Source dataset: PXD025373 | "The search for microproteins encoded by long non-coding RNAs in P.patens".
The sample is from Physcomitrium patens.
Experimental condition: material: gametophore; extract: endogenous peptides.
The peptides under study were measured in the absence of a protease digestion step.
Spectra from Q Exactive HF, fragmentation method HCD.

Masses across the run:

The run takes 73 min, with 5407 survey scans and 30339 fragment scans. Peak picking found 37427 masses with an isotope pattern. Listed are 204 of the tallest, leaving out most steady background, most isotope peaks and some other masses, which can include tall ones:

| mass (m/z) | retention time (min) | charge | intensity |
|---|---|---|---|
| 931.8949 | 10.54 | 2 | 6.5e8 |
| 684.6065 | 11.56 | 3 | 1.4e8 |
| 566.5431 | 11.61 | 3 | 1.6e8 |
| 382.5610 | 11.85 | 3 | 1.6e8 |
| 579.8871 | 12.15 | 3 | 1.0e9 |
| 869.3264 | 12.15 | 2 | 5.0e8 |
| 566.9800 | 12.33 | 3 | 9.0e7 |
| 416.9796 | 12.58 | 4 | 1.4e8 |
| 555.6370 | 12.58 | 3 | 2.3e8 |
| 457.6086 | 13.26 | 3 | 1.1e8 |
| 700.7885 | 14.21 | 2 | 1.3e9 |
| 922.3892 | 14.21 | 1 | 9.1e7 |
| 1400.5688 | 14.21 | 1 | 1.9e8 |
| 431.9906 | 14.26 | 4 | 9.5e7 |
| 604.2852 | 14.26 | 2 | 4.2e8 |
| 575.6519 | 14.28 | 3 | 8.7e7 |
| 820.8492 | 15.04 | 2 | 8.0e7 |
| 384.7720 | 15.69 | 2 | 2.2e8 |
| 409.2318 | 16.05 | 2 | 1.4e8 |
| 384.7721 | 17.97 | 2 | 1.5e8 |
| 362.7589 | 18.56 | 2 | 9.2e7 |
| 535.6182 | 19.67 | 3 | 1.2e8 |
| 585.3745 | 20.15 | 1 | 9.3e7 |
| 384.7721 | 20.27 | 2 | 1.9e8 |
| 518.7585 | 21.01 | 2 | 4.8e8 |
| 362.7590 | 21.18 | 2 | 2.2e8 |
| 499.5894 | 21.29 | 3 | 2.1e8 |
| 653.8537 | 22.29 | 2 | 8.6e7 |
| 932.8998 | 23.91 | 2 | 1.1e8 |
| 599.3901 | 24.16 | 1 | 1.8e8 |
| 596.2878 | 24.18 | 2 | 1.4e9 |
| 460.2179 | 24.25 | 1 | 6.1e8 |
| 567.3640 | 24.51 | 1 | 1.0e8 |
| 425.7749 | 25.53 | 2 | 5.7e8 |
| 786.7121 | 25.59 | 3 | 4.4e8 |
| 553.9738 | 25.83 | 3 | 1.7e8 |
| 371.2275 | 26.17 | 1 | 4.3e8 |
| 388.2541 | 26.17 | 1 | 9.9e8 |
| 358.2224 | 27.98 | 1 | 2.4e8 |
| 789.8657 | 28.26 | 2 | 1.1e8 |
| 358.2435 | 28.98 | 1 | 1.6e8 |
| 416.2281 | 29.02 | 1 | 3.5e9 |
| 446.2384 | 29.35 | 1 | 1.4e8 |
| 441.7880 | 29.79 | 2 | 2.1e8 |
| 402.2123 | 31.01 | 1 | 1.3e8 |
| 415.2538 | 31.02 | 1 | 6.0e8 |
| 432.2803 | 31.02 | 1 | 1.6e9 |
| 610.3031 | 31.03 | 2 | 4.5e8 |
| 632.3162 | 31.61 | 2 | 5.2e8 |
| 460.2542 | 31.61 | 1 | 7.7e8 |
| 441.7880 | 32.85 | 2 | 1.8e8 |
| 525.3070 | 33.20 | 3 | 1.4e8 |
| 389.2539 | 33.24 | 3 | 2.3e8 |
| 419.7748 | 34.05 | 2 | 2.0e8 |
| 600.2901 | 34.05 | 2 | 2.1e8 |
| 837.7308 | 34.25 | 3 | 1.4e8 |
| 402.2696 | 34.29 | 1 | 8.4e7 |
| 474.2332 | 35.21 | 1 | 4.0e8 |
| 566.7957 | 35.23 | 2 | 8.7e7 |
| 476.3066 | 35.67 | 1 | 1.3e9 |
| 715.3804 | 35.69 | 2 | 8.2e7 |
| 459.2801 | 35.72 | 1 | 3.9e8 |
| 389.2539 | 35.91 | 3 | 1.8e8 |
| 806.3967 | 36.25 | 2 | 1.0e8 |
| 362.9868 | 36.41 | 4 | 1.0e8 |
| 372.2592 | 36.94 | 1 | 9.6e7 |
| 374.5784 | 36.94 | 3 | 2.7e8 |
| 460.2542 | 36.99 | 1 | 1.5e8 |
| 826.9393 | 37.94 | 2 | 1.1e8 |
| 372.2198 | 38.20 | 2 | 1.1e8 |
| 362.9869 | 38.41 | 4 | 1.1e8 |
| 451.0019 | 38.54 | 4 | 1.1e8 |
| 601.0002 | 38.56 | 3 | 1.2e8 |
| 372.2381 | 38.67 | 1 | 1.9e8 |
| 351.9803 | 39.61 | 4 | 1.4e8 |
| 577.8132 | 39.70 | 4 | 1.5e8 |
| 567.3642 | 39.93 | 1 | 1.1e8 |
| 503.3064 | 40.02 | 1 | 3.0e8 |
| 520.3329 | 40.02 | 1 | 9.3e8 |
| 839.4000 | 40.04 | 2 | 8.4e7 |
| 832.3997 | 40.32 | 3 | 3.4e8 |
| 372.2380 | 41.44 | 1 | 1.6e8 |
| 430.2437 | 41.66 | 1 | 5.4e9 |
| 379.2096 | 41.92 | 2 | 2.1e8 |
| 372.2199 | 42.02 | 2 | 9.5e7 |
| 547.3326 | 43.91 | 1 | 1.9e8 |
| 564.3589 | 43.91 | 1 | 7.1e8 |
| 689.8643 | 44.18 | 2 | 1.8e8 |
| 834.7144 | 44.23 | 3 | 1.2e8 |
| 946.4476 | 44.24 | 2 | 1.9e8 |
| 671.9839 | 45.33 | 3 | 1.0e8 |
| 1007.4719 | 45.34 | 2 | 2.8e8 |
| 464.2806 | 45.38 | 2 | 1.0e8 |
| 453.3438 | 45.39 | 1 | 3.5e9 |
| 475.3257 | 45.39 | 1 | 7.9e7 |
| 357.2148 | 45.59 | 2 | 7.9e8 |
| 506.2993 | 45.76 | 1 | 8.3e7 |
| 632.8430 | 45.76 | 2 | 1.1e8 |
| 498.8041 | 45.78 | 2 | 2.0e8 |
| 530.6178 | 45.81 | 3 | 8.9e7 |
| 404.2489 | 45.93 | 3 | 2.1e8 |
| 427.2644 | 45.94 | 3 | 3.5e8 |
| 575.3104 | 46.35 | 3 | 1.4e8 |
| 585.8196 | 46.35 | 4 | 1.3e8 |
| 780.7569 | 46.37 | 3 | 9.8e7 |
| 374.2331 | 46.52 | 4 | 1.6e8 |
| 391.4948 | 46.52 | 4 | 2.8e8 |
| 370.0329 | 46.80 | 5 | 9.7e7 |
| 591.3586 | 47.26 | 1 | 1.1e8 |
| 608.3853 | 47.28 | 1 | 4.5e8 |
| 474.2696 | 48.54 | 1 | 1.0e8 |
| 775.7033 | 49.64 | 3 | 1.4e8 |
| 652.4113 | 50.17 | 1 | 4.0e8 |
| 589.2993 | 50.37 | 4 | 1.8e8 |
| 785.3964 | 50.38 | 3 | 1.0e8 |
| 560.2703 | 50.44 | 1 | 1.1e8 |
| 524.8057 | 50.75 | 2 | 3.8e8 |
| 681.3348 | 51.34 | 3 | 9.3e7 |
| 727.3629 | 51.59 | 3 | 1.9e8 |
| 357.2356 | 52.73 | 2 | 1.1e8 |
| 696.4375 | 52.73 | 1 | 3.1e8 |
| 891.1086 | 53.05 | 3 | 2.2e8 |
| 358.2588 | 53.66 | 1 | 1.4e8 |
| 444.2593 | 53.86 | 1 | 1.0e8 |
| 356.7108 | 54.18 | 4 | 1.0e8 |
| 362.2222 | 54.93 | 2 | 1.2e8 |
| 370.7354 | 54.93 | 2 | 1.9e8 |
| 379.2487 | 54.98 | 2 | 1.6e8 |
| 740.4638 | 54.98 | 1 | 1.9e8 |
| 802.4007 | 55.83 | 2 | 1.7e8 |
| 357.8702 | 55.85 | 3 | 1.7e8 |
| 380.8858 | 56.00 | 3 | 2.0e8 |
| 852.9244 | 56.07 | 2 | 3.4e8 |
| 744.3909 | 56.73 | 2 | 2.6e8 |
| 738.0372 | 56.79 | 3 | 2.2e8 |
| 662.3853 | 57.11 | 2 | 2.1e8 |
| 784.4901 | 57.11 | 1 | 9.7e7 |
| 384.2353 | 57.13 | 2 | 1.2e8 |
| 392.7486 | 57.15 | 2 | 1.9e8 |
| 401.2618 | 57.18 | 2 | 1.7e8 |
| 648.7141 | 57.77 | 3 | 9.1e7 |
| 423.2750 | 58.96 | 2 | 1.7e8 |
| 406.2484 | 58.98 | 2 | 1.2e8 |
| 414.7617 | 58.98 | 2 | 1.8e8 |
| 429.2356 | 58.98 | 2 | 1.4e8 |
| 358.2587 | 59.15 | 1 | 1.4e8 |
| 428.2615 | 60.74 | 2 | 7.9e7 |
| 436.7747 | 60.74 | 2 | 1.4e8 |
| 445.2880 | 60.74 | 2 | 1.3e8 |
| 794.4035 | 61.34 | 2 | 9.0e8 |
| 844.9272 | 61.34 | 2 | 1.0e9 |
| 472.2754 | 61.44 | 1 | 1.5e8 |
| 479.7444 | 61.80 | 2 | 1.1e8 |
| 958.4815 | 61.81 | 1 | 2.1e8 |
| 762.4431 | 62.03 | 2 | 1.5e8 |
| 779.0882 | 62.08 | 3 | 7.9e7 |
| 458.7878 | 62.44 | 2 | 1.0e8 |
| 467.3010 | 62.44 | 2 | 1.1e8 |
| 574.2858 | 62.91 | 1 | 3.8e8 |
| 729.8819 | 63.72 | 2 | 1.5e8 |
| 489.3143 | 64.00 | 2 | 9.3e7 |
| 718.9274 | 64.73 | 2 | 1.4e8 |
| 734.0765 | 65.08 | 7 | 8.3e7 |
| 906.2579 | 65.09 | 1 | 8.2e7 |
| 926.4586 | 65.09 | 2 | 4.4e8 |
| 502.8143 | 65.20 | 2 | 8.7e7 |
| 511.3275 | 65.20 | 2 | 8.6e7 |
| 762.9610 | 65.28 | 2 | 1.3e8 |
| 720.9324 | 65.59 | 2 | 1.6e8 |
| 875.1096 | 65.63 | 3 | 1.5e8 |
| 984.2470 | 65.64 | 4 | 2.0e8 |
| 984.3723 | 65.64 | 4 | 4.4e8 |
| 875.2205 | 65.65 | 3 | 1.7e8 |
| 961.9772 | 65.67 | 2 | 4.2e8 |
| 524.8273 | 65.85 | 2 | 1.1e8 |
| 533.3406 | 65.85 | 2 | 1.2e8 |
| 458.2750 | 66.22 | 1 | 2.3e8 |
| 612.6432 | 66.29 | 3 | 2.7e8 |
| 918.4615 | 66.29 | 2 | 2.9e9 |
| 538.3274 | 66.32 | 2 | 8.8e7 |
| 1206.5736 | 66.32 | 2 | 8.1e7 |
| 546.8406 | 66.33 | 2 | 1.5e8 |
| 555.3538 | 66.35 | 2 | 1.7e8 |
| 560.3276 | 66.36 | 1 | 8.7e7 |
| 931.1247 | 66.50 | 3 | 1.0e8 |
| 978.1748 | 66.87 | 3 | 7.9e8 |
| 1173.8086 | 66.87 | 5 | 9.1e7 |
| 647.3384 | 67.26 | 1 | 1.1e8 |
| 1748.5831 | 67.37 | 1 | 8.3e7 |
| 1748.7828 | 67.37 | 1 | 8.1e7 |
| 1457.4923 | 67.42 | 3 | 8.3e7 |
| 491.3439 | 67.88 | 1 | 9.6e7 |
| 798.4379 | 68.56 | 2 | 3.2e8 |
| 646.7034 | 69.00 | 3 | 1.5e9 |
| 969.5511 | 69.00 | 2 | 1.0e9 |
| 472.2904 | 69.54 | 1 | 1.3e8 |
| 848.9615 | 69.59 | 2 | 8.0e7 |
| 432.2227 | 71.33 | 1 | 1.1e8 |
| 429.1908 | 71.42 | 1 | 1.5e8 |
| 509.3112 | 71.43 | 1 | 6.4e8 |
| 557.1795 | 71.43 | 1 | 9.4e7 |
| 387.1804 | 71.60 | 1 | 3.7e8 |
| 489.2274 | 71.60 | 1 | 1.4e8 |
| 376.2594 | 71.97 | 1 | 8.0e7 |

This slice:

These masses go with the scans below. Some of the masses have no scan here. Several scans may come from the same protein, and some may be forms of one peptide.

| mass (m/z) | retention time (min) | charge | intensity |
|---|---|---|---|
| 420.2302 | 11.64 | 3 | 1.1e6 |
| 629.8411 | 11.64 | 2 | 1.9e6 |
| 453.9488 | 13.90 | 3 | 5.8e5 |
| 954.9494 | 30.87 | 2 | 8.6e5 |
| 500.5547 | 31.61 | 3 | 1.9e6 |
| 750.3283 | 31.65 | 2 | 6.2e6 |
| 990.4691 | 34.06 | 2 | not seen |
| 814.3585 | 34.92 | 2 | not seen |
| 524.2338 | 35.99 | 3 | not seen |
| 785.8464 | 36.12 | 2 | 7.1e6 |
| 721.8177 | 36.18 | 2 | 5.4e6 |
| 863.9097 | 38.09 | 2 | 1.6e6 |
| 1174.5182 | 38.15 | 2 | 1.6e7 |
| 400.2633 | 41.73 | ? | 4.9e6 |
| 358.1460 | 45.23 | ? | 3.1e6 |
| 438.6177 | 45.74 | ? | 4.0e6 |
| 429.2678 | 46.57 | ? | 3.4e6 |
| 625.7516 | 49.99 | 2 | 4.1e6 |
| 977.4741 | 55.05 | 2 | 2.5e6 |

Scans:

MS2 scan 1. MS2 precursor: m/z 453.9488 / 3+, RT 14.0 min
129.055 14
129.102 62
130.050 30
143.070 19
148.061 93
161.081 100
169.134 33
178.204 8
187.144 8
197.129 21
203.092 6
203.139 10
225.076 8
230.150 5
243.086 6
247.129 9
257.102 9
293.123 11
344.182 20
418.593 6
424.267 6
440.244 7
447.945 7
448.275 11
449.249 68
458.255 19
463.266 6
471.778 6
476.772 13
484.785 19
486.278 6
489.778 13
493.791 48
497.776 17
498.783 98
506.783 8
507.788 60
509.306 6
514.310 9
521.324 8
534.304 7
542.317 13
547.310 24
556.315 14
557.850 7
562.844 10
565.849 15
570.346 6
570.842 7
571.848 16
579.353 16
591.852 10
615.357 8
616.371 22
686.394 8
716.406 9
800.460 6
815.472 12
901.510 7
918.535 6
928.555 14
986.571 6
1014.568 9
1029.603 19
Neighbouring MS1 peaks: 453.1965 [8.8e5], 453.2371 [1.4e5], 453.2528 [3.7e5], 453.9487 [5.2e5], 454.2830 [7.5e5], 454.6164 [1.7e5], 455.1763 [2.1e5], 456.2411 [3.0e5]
Potential peptides:
1. KTLVTRTAGTKIA (prob. 0.90)
Fragment annotation: y2 203.14, b2 230.15, p-H2O(3+) 447.95, p-NH3(3+) 448.28, y10(2+) 509.31, y11(2+) 565.85, b11-H2O(2+) 570.35, b11-NH3(2+) 570.84, b11(2+) 579.35, y12(2+) 616.37, y8-NH3 800.46, y9-NH3 901.51, y9 918.54, b9 928.56, b10 1029.60

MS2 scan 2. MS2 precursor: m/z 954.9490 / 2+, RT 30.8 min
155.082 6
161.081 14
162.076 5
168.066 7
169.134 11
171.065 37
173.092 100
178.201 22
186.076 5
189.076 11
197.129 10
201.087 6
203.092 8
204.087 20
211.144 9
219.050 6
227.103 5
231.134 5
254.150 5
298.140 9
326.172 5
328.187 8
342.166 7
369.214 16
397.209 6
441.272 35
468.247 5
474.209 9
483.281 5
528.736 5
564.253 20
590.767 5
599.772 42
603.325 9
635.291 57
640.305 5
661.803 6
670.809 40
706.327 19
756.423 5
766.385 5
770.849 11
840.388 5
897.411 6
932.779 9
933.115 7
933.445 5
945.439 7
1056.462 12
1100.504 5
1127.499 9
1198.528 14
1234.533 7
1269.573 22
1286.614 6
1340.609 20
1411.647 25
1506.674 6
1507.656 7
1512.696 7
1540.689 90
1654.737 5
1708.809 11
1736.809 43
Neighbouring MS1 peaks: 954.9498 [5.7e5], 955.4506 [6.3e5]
Potential peptides:
1. RPVGDDAETDAAAAAEPVPG (prob. 0.99)
Fragment annotation: y2-H2O 155.08, int PV-CO 169.13, y2 173.09, int PV 197.13, int AE 201.09, int EP 227.10, y3-H2O 254.15, int AEP 298.14, int EPV 326.17, y4 369.21, int AEPV 397.21, b10(2+) 528.74, b11(2+) 564.25, b12-H2O(2+) 590.77, b12(2+) 599.77, b13(2+) 635.29, b6 640.31, b14-H2O(2+) 661.80, b14(2+) 670.81, b15(2+) 706.33, b16(2+) 770.85, b8 840.39, b10 1056.46, b11 1127.50, b12 1198.53, b13 1269.57, b14 1340.61, b15 1411.65, a16 1512.70, b16 1540.69, a18 1708.81, b18 1736.81

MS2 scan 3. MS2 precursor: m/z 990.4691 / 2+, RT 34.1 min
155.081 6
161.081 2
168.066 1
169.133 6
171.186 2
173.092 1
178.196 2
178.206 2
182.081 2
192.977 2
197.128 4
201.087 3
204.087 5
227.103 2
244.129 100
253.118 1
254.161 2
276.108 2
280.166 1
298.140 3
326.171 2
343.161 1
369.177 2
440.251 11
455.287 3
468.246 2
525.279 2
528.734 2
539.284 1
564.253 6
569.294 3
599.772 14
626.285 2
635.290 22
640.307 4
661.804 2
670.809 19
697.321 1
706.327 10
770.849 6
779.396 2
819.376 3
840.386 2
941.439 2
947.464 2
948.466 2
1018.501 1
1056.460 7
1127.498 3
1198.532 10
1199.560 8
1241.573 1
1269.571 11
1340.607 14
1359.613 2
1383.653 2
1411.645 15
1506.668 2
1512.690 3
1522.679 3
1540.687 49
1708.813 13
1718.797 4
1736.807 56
Compared with scan 2, the neutral mass is about 71.04 Da heavier. Shared peaks include that scan's b13(2+), b14, b14(2+), b15, b15(2+), b16, b16(2+) and b18. Shifted by that mass: that scan's y2 to 244.13 (y3 here), y4 to 440.25 (y5 here).
Potential peptides:
1. RPVGDDAETDAAAAAEPVPGA (prob. 0.99)
Fragment annotation: int PG 155.08, int PV-CO 169.13, int AE-CO 173.09, int PV 197.13, int AE 201.09, int EP 227.10, y3 244.13, b2 254.16, int AEP 298.14, int EPV 326.17, int AAAE 343.16, int PVGD 369.18, y5 440.25, b5 525.28, b10(2+) 528.73, b11(2+) 564.25, y6 569.29, b12(2+) 599.77, b13-H2O(2+) 626.29, b13(2+) 635.29, b6 640.31, b14-H2O(2+) 661.80, b14(2+) 670.81, b15-H2O(2+) 697.32, b15(2+) 706.33, b16(2+) 770.85, b17(2+) 819.38, b8 840.39, b9 941.44, b10 1056.46, b11 1127.50, b12 1198.53, a13 1241.57, b13 1269.57, b14 1340.61, a15 1383.65, b15 1411.65, a16 1512.69, b16-H2O 1522.68, b16 1540.69, a18 1708.81, b18-H2O 1718.80, b18 1736.81

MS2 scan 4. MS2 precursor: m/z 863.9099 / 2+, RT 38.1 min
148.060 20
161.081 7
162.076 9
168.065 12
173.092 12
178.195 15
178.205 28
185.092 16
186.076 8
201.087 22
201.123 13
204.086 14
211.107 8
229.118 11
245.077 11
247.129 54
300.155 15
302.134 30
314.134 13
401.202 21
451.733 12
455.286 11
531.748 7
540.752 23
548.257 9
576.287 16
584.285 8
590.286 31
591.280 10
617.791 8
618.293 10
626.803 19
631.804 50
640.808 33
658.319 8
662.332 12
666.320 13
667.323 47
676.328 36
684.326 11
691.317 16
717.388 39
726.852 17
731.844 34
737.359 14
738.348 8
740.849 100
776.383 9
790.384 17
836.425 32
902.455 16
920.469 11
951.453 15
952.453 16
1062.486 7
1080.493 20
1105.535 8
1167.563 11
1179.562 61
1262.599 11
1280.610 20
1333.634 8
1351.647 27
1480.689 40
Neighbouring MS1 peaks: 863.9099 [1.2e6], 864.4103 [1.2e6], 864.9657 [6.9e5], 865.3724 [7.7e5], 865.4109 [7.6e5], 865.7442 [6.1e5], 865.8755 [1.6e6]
Potential peptides:
1. [+42.0106]-AAEKSHAVDEVTAEVE (prob. 0.99)
Fragment annotation: y1 148.06, int TA 173.09, b2 185.09, int AE 201.09, int VT 201.12, y2-H2O 229.12, int DE 245.08, y2 247.13, int AEV 300.16, int TAE 302.13, b3 314.13, int EVTA 401.20, b10-H2O(2+) 531.75, b10(2+) 540.75, y5 548.26, b11(2+) 590.29, b12-H2O(2+) 631.80, b12(2+) 640.81, b6 666.32, b13-H2O(2+) 667.32, b13(2+) 676.33, b14-H2O(2+) 731.84, b7 737.36, b14(2+) 740.85, b15(2+) 790.38, b8 836.43, b9 951.45, b9 M+1 952.45, b10-H2O 1062.49, b10 1080.49, b11 1179.56, b12-H2O 1262.60, b12 1280.61, b13-H2O 1333.63, b13 1351.65, b14 1480.69

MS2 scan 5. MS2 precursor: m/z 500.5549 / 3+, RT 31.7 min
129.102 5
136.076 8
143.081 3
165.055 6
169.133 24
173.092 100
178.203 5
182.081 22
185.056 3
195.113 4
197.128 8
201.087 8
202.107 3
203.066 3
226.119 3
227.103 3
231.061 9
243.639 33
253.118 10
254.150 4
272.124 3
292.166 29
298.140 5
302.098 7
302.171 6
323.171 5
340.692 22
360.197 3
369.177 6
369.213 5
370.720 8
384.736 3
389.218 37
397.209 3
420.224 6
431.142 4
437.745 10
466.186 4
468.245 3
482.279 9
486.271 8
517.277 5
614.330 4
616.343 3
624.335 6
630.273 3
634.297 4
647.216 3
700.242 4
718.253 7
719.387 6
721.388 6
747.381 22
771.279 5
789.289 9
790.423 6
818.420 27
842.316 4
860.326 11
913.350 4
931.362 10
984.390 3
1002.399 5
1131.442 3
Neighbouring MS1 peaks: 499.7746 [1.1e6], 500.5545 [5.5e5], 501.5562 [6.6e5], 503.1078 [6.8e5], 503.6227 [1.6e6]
Compared with scan 2, the neutral mass is about 409.24 Da lighter. Shared peaks include that scan's y2 and y4. Moved by the same mass: that scan's b6 to 231.06 (b2 here), b8 to 431.14 (b4 here), b10 to 647.22 (b6 here), b11 to 718.25 (b7 here), b12 to 789.29 (b8 here).
Potential peptides:
1. DDAETDAAAAAEPVPG (prob. 0.99)
Fragment annotation: y2 173.09, a2 203.07, b2 231.06, y3-H2O 254.15, int AAE 272.12, int AEP 298.14, b3 302.10, int AAEP 369.18, y4 369.21, int AEPV 397.21, b4 431.14, b6 647.22, b7-H2O 700.24, b7 718.25, b8-H2O 771.28, b8 789.29, b9-H2O 842.32, b9 860.33, b10-H2O 913.35, b10 931.36, b11-H2O 984.39, b11 1002.40, b12 1131.44
Another precursor seems to contribute: PPPPPPPPPPPQPVS [z=3] - b2 195.11, b3 292.17, y3 302.17, b4 389.22, b5 486.27, y6 624.34, y7 721.39

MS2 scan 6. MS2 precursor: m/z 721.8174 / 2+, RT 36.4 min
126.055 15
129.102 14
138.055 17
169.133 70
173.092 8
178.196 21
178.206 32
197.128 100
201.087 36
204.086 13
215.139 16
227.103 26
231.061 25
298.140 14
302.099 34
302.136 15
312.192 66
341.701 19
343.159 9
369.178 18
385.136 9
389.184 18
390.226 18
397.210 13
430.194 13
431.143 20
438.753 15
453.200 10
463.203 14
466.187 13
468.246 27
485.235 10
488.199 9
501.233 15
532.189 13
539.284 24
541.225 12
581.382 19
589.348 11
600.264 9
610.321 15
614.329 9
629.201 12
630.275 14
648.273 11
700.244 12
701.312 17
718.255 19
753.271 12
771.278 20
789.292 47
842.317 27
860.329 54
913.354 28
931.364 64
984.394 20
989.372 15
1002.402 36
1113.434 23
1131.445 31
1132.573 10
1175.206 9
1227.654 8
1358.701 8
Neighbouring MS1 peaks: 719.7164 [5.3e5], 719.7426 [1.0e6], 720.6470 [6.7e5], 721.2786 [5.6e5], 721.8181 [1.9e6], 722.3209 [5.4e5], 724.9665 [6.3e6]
Relative to scan 5, the neutral mass is about 57.02 Da lighter. Shared peaks include scan 5's b3, b4, b7, b8, b9, b10, b11 and b12. Moved by the same mass: scan 5's y4 to 312.19 (y3 here).
Potential peptides:
1. DDAETDAAAAAEPVP (prob. 0.99)
Fragment annotation: int AE-CO 173.09, y2-H2O 197.13, int AE 201.09, y2 215.14, int EP 227.10, b2 231.06, int AEP 298.14, b3 302.10, int AET 302.14, y3 312.19, int AAAE 343.16, int AAEP 369.18, int AEPV 397.21, b4 431.14, b5 532.19, b6-H2O 629.20, b7-H2O 700.24, b7 718.26, b8-H2O 771.28, b8 789.29, b9-H2O 842.32, b9 860.33, b10-H2O 913.35, b10 931.36, b11-H2O 984.39, b11 1002.40, b12-H2O 1113.43, b12 1131.45

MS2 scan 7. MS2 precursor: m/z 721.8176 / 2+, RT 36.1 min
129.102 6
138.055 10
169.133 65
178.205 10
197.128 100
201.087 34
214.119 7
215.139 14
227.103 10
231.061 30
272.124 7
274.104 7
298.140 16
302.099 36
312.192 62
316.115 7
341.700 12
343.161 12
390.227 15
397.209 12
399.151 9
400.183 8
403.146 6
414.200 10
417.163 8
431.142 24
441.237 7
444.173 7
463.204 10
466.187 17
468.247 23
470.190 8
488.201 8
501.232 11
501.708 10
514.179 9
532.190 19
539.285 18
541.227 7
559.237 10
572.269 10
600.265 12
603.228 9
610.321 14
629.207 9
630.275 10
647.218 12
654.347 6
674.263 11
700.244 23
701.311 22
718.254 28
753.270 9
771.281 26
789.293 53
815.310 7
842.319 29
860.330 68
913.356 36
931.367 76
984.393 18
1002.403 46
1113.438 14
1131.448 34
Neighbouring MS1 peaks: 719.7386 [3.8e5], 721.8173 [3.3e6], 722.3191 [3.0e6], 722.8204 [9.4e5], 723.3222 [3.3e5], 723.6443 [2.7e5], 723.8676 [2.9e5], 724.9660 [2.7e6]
The same precursor as scan 6 and at about the same time. The peaks in common include that scan's b7, b8, b9, b10, b11, b12, y2 and y3.
Potential peptides:
1. DDAETDAAAAAEPVP (prob. 0.99)
Fragment annotation: y2-H2O 197.13, int AE 201.09, int AAA 214.12, y2 215.14, int EP 227.10, b2 231.06, int AAE 272.12, a3 274.10, int AEP 298.14, b3 302.10, y3 312.19, int DAE 316.12, int AAAE 343.16, int AEPV 397.21, a4 403.15, int DAET 417.16, b4 431.14, y4 441.24, b5-H2O 514.18, b5 532.19, b6-H2O 629.21, b6 647.22, y7 654.35, b7-H2O 700.24, b7 718.25, b8-H2O 771.28, b8 789.29, b9-H2O 842.32, b9 860.33, b10-H2O 913.36, b10 931.37, b11-H2O 984.39, b11 1002.40, b12-H2O 1113.44, b12 1131.45

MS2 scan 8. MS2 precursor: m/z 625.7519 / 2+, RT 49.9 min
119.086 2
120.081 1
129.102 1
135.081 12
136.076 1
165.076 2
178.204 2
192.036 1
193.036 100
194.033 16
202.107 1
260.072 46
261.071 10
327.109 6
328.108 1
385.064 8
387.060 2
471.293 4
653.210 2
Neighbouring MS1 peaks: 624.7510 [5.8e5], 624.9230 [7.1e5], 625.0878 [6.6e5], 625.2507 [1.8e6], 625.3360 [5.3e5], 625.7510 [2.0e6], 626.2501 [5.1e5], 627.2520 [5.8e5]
Potential peptides: unassigned

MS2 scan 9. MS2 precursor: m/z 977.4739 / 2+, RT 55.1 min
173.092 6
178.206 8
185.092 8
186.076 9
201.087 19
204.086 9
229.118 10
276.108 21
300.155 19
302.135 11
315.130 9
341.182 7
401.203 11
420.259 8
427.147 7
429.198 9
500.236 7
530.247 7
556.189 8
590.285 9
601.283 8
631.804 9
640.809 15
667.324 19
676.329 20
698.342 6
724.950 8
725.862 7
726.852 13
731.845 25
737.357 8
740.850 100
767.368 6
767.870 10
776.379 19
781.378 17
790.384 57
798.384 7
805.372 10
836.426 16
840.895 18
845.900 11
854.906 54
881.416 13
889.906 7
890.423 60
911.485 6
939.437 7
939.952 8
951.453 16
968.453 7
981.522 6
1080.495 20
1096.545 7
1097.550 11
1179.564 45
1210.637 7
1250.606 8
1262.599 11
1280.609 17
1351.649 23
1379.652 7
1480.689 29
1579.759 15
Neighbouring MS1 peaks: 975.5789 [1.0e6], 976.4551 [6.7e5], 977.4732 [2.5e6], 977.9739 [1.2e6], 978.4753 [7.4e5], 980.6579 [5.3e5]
Compared with scan 4, this peptide measures about 227.13 Da heavier. The peaks in common include scan 4's b11(2+), b12, b12(2+), b13, b13(2+), b14, b14(2+) and b15(2+).
Potential peptides:
1. [+42.0106]-AAEKSHAVDEVTAEVEAVG (prob. 0.99)
Fragment annotation: int TA 173.09, b2 185.09, int AE 201.09, int EV 229.12, int AEV 300.16, int TAE 302.14, int EVTA 401.20, int AEVE 429.20, b11(2+) 590.29, b12-H2O(2+) 631.80, b12(2+) 640.81, b13-H2O(2+) 667.32, b13(2+) 676.33, b14-H2O(2+) 731.85, b7 737.36, b14(2+) 740.85, b15-H2O(2+) 781.38, b15(2+) 790.38, b8 836.43, b16-H2O(2+) 845.90, b16(2+) 854.91, b17-H2O(2+) 881.42, b17(2+) 890.42, b18(2+) 939.95, b9 951.45, b10 1080.50, b11 1179.56, b12-H2O 1262.60, b12 1280.61, b13 1351.65, b14 1480.69, b15 1579.76

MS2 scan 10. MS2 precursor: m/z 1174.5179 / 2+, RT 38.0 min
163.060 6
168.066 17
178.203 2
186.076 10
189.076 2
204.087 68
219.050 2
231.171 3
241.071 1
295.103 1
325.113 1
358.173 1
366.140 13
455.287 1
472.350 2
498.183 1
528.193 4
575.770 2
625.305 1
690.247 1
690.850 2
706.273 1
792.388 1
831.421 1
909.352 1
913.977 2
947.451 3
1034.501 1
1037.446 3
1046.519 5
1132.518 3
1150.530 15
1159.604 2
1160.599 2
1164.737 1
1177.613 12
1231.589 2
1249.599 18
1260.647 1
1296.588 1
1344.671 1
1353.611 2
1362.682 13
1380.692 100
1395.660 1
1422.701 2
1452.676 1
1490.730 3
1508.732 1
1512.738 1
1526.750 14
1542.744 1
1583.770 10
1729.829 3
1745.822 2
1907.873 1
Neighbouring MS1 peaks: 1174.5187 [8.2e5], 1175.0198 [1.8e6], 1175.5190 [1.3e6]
Potential peptides: no confident match

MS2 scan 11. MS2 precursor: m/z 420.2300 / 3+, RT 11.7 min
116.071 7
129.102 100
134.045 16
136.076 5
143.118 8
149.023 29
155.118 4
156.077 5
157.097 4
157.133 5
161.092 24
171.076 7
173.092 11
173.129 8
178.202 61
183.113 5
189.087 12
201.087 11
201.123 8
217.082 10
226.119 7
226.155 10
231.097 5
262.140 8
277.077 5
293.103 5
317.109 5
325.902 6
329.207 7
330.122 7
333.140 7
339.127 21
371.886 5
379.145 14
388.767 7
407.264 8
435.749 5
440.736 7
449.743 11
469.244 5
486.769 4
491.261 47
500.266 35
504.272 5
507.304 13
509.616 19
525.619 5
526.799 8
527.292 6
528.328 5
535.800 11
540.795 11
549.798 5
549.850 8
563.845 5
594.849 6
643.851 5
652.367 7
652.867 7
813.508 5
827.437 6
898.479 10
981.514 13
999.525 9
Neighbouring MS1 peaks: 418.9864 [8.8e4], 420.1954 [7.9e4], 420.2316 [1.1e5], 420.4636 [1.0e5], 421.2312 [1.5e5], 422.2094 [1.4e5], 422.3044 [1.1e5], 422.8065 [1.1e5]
Potential peptides:
1. TSKRPQEATVAA (prob. 0.90)
Fragment annotation: y2 161.09, b2-H2O 171.08, b2 189.09, b8-H2O(2+) 440.74, b8(2+) 449.74, b9-H2O(2+) 491.26, b9(2+) 500.27, y10-H2O(2+) 526.80, y10-NH3(2+) 527.29, y10(2+) 535.80, b10-H2O(2+) 540.80, b10(2+) 549.80, b7 827.44, b8 898.48, b9-H2O 981.51, b9 999.53

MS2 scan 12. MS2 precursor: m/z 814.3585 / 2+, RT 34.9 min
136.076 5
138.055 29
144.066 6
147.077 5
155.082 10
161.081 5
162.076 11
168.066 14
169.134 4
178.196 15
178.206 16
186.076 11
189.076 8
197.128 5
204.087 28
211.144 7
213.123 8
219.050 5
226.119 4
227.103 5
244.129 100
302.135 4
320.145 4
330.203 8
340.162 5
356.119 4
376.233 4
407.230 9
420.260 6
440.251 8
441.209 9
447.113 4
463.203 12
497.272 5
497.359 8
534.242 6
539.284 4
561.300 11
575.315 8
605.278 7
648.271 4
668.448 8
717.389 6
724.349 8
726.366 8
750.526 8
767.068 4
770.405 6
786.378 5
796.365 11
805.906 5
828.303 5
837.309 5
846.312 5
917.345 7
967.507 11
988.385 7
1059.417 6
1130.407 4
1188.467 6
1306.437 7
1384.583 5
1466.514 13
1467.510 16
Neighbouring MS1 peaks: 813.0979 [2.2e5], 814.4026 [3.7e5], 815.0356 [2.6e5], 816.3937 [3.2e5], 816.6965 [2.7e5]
Relative to scan 5, this peptide measures about 128.06 Da heavier. Moved by the same mass: scan 5's b7 to 846.31 (b9 here), b8 to 917.35 (b10 here), b9 to 988.39 (b11 here), b10 to 1059.42 (b12 here).
Potential peptides:
1. GDDAETDAAAAAEPVPGA (prob. 0.90)
Fragment annotation: y2 147.08, y3-H2O 226.12, y3 244.13, int AET 302.14, y5 440.25, b9-H2O 828.30, b9 846.31, b10 917.35, b11 988.39, b12 1059.42, b13 1188.47, b15 1384.58

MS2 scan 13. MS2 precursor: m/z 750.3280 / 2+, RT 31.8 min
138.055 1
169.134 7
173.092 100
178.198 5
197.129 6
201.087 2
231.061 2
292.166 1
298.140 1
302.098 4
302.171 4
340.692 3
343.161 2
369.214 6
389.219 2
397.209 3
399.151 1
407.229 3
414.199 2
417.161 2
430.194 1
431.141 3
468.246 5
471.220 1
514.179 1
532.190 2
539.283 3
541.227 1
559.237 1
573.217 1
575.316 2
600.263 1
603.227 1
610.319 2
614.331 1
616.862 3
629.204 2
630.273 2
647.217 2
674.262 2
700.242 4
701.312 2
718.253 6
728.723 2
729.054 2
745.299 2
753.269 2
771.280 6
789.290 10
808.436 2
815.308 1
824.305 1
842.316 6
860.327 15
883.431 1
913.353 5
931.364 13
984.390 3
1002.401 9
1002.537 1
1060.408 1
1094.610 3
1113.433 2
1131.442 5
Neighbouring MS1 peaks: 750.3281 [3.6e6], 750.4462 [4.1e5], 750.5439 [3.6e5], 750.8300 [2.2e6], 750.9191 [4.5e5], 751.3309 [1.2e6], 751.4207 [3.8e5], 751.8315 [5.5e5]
Same neutral mass as scan 5, at another charge and at about the same time. Shared peaks include that scan's b7, b8, b9, b10, b11, b12, y2 and y4.
Potential peptides:
1. DDAETDAAAAAEPVPG (prob. 0.99)
Fragment annotation: int PV-CO 169.13, y2 173.09, int PV 197.13, int AE 201.09, b2 231.06, int AEP 298.14, b3 302.10, int AAAE 343.16, y4 369.21, int AEPV 397.21, int DAET 417.16, b4 431.14, b5-H2O 514.18, b5 532.19, b6-H2O 629.20, b6 647.22, b7-H2O 700.24, b7 718.25, b8-H2O 771.28, b8 789.29, b9-H2O 842.32, b9 860.33, b10-H2O 913.35, b10 931.36, b11-H2O 984.39, b11 1002.40, b12-H2O 1113.43, b12 1131.44

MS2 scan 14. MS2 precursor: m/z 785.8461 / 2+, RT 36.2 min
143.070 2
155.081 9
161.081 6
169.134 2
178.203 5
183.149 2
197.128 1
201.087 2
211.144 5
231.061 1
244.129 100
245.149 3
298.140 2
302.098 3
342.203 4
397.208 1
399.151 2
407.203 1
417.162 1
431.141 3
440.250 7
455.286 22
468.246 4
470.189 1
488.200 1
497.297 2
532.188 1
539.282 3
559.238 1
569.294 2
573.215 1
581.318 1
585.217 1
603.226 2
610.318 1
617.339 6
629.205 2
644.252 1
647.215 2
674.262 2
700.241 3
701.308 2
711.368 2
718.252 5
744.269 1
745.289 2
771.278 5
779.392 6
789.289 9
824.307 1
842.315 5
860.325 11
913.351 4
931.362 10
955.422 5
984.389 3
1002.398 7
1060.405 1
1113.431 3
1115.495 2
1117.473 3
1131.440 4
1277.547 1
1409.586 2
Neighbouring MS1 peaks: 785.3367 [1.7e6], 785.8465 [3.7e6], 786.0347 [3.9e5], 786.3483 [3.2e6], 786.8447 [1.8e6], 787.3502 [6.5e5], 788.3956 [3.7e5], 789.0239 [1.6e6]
Relative to scan 12, this peptide measures about 57.02 Da lighter. Shared peaks include scan 12's y3 and y5. Shifted by that mass: scan 12's b9 to 789.29 (b8 here), b10 to 860.33 (b9 here), b11 to 931.36 (b10 here), b12 to 1002.40 (b11 here), b13 to 1131.44 (b12 here).
Potential peptides:
1. DDAETDAAAAAEPVPGA (prob. 0.99)
Fragment annotation: int PG 155.08, int PV-CO 169.13, int PV 197.13, int AE 201.09, b2 231.06, y3 244.13, int AEP 298.14, b3 302.10, int AEPV 397.21, int DAET 417.16, b4 431.14, y5 440.25, b5 532.19, y6 569.29, b6-H2O 629.21, b6 647.22, b7-H2O 700.24, y8 711.37, b7 718.25, b8-H2O 771.28, b8 789.29, b9-H2O 842.32, b9 860.33, b10-H2O 913.35, b10 931.36, b11-H2O 984.39, b11 1002.40, b12-H2O 1113.43, b12 1131.44

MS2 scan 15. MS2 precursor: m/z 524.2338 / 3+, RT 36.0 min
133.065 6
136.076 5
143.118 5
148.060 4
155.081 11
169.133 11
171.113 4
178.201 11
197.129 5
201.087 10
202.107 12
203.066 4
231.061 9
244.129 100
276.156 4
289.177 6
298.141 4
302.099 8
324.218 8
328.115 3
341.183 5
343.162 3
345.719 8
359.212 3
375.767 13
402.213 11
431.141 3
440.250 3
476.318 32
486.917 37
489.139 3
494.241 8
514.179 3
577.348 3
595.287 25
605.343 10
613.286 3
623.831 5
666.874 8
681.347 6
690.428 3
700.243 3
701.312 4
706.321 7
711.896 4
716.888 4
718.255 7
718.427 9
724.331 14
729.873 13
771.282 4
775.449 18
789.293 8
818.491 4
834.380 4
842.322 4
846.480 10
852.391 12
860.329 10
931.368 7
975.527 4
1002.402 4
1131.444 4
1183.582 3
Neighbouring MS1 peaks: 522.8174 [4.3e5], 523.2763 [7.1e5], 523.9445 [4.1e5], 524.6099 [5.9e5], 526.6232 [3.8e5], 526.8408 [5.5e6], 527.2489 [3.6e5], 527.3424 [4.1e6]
The same neutral mass as scan 14, in a different charge state and at about the same time. Recurring here: scan 14's b7, b8, b9, b10, b11, b12, y3 and y5.
Potential peptides:
1. DDAETDAAAAAEPVPGA (prob. 0.99)
Fragment annotation: a2 203.07, b2 231.06, y3 244.13, int AEP 298.14, b3 302.10, int AAAE 343.16, b4 431.14, y5 440.25, b5-H2O 514.18, b7-H2O 700.24, b7 718.26, b8-H2O 771.28, b8 789.29, b9-H2O 842.32, b9 860.33, b10 931.37, b11 1002.40, b12 1131.44

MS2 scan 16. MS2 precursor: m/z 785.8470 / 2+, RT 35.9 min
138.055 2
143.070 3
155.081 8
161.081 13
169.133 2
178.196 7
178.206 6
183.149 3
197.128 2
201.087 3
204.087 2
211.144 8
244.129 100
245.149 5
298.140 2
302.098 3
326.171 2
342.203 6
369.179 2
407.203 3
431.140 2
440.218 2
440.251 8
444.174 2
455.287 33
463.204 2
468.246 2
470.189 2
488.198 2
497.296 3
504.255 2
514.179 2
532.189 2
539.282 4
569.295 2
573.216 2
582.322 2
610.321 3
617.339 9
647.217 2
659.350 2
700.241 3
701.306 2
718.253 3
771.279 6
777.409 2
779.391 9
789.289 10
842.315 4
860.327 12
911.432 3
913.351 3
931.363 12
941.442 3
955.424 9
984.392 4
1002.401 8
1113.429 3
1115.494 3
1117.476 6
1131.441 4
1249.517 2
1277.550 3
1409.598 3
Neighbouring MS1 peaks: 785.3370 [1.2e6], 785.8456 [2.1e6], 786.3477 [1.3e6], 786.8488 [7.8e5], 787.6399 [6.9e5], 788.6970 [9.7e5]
Same neutral mass as scan 15, at another charge and at about the same time. Recurring here: that scan's b7, b8, b9, b10, b11, b12, y3 and y5.
Potential peptides:
1. DDAETDAAAAAEPVPGA (prob. 0.99)
Fragment annotation: int PG 155.08, int PV-CO 169.13, int PV 197.13, int AE 201.09, y3 244.13, int AEP 298.14, b3 302.10, int EPV 326.17, int AAEP 369.18, b4 431.14, y5 440.25, b5-H2O 514.18, b5 532.19, y6 569.30, b6 647.22, b7-H2O 700.24, b7 718.25, b8-H2O 771.28, b8 789.29, b9-H2O 842.32, b9 860.33, b10-H2O 913.35, b10 931.36, b11-H2O 984.39, b11 1002.40, b12-H2O 1113.43, b12 1131.44

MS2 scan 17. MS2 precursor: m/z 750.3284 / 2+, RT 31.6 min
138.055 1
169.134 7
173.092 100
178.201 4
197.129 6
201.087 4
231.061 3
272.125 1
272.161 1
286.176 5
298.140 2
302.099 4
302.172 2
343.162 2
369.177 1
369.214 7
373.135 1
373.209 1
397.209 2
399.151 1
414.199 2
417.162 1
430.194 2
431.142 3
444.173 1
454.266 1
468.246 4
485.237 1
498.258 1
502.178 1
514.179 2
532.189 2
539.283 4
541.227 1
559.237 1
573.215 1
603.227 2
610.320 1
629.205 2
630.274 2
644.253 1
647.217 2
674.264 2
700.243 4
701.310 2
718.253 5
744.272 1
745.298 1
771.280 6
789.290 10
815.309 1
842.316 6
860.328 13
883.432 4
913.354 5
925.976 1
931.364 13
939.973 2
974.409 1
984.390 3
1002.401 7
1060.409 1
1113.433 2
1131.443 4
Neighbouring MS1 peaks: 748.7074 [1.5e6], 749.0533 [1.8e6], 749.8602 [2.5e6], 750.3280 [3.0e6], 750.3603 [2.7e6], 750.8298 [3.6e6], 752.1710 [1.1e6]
The same neutral mass as scan 5, in a different charge state and at about the same time. Recurring here: scan 5's b7, b8, b9, b10, b11, b12, y2 and y4.
Potential peptides:
1. DDAETDAAAAAEPVPG (prob. 0.99)
Fragment annotation: int PV-CO 169.13, y2 173.09, int PV 197.13, int AE 201.09, b2 231.06, int AAE 272.13, y3 272.16, int AEP 298.14, b3 302.10, int AAAE 343.16, int AAEP 369.18, y4 369.21, int AEPV 397.21, int DAET 417.16, b4 431.14, y5 498.26, b5-H2O 514.18, b5 532.19, b6-H2O 629.21, b6 647.22, b7-H2O 700.24, b7 718.25, b8-H2O 771.28, b8 789.29, b9-H2O 842.32, b9 860.33, b10-H2O 913.35, b10 931.36, a11 974.41, b11-H2O 984.39, b11 1002.40, b12-H2O 1113.43, b12 1131.44

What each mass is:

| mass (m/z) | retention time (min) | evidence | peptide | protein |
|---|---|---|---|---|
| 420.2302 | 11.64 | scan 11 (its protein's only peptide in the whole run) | TSKRPQEATVAA | ribulose-phosphate 3-epimerase (A0A2K1JTH0) (rests on one peptide) |
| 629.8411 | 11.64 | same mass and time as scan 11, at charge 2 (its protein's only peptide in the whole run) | TSKRPQEATVAA | ribulose-phosphate 3-epimerase (A0A2K1JTH0) (rests on one peptide) |
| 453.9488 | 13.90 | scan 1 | KTLVTRTAGTKIA | Small ribosomal subunit protein eS1 (A9RMS0) |
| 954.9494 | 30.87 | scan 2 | RPVGDDAETDAAAAAEPVPG | Small ribosomal subunit protein eS1 (A9RMS0) |
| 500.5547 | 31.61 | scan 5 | DDAETDAAAAAEPVPG | Small ribosomal subunit protein eS1 (A9RMS0) |
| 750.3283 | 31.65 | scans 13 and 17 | DDAETDAAAAAEPVPG | Small ribosomal subunit protein eS1 (A9RMS0) |
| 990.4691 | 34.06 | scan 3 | RPVGDDAETDAAAAAEPVPGA | Small ribosomal subunit protein eS1 (A9RMS0) |
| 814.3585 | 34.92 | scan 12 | GDDAETDAAAAAEPVPGA | Small ribosomal subunit protein eS1 (A9RMS0) |
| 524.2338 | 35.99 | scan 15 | DDAETDAAAAAEPVPGA | Small ribosomal subunit protein eS1 (A9RMS0) |
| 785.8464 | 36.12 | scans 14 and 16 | DDAETDAAAAAEPVPGA | Small ribosomal subunit protein eS1 (A9RMS0) |
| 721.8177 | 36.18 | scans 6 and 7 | DDAETDAAAAAEPVP | Small ribosomal subunit protein eS1 (A9RMS0) |
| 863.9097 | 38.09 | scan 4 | [+42.0106]-AAEKSHAVDEVTAEVE | BTB domain-containing protein (A0A2K1L7S7) |
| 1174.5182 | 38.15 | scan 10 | unassigned | - |
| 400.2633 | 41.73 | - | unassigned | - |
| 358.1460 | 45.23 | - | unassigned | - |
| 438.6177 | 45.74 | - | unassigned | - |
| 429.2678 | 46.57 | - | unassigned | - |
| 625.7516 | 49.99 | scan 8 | unassigned | - |
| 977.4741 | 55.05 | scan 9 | [+42.0106]-AAEKSHAVDEVTAEVEAVG | BTB domain-containing protein (A0A2K1L7S7) |

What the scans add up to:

- Scans 1, 2, 3, 5, 6, 7, 12, 13, 14, 15, 16 and 17: 7 peptides of Small ribosomal subunit protein eS1 (LOC112294934, A9RMS0). These scans cover residues 45-57 and 245-265 of its 265 residues.
- Scans 4 and 9: 2 peptides of BTB domain-containing protein (LOC112290268, A0A2K1L7S7). These scans cover residues 2-20 of its 359 residues.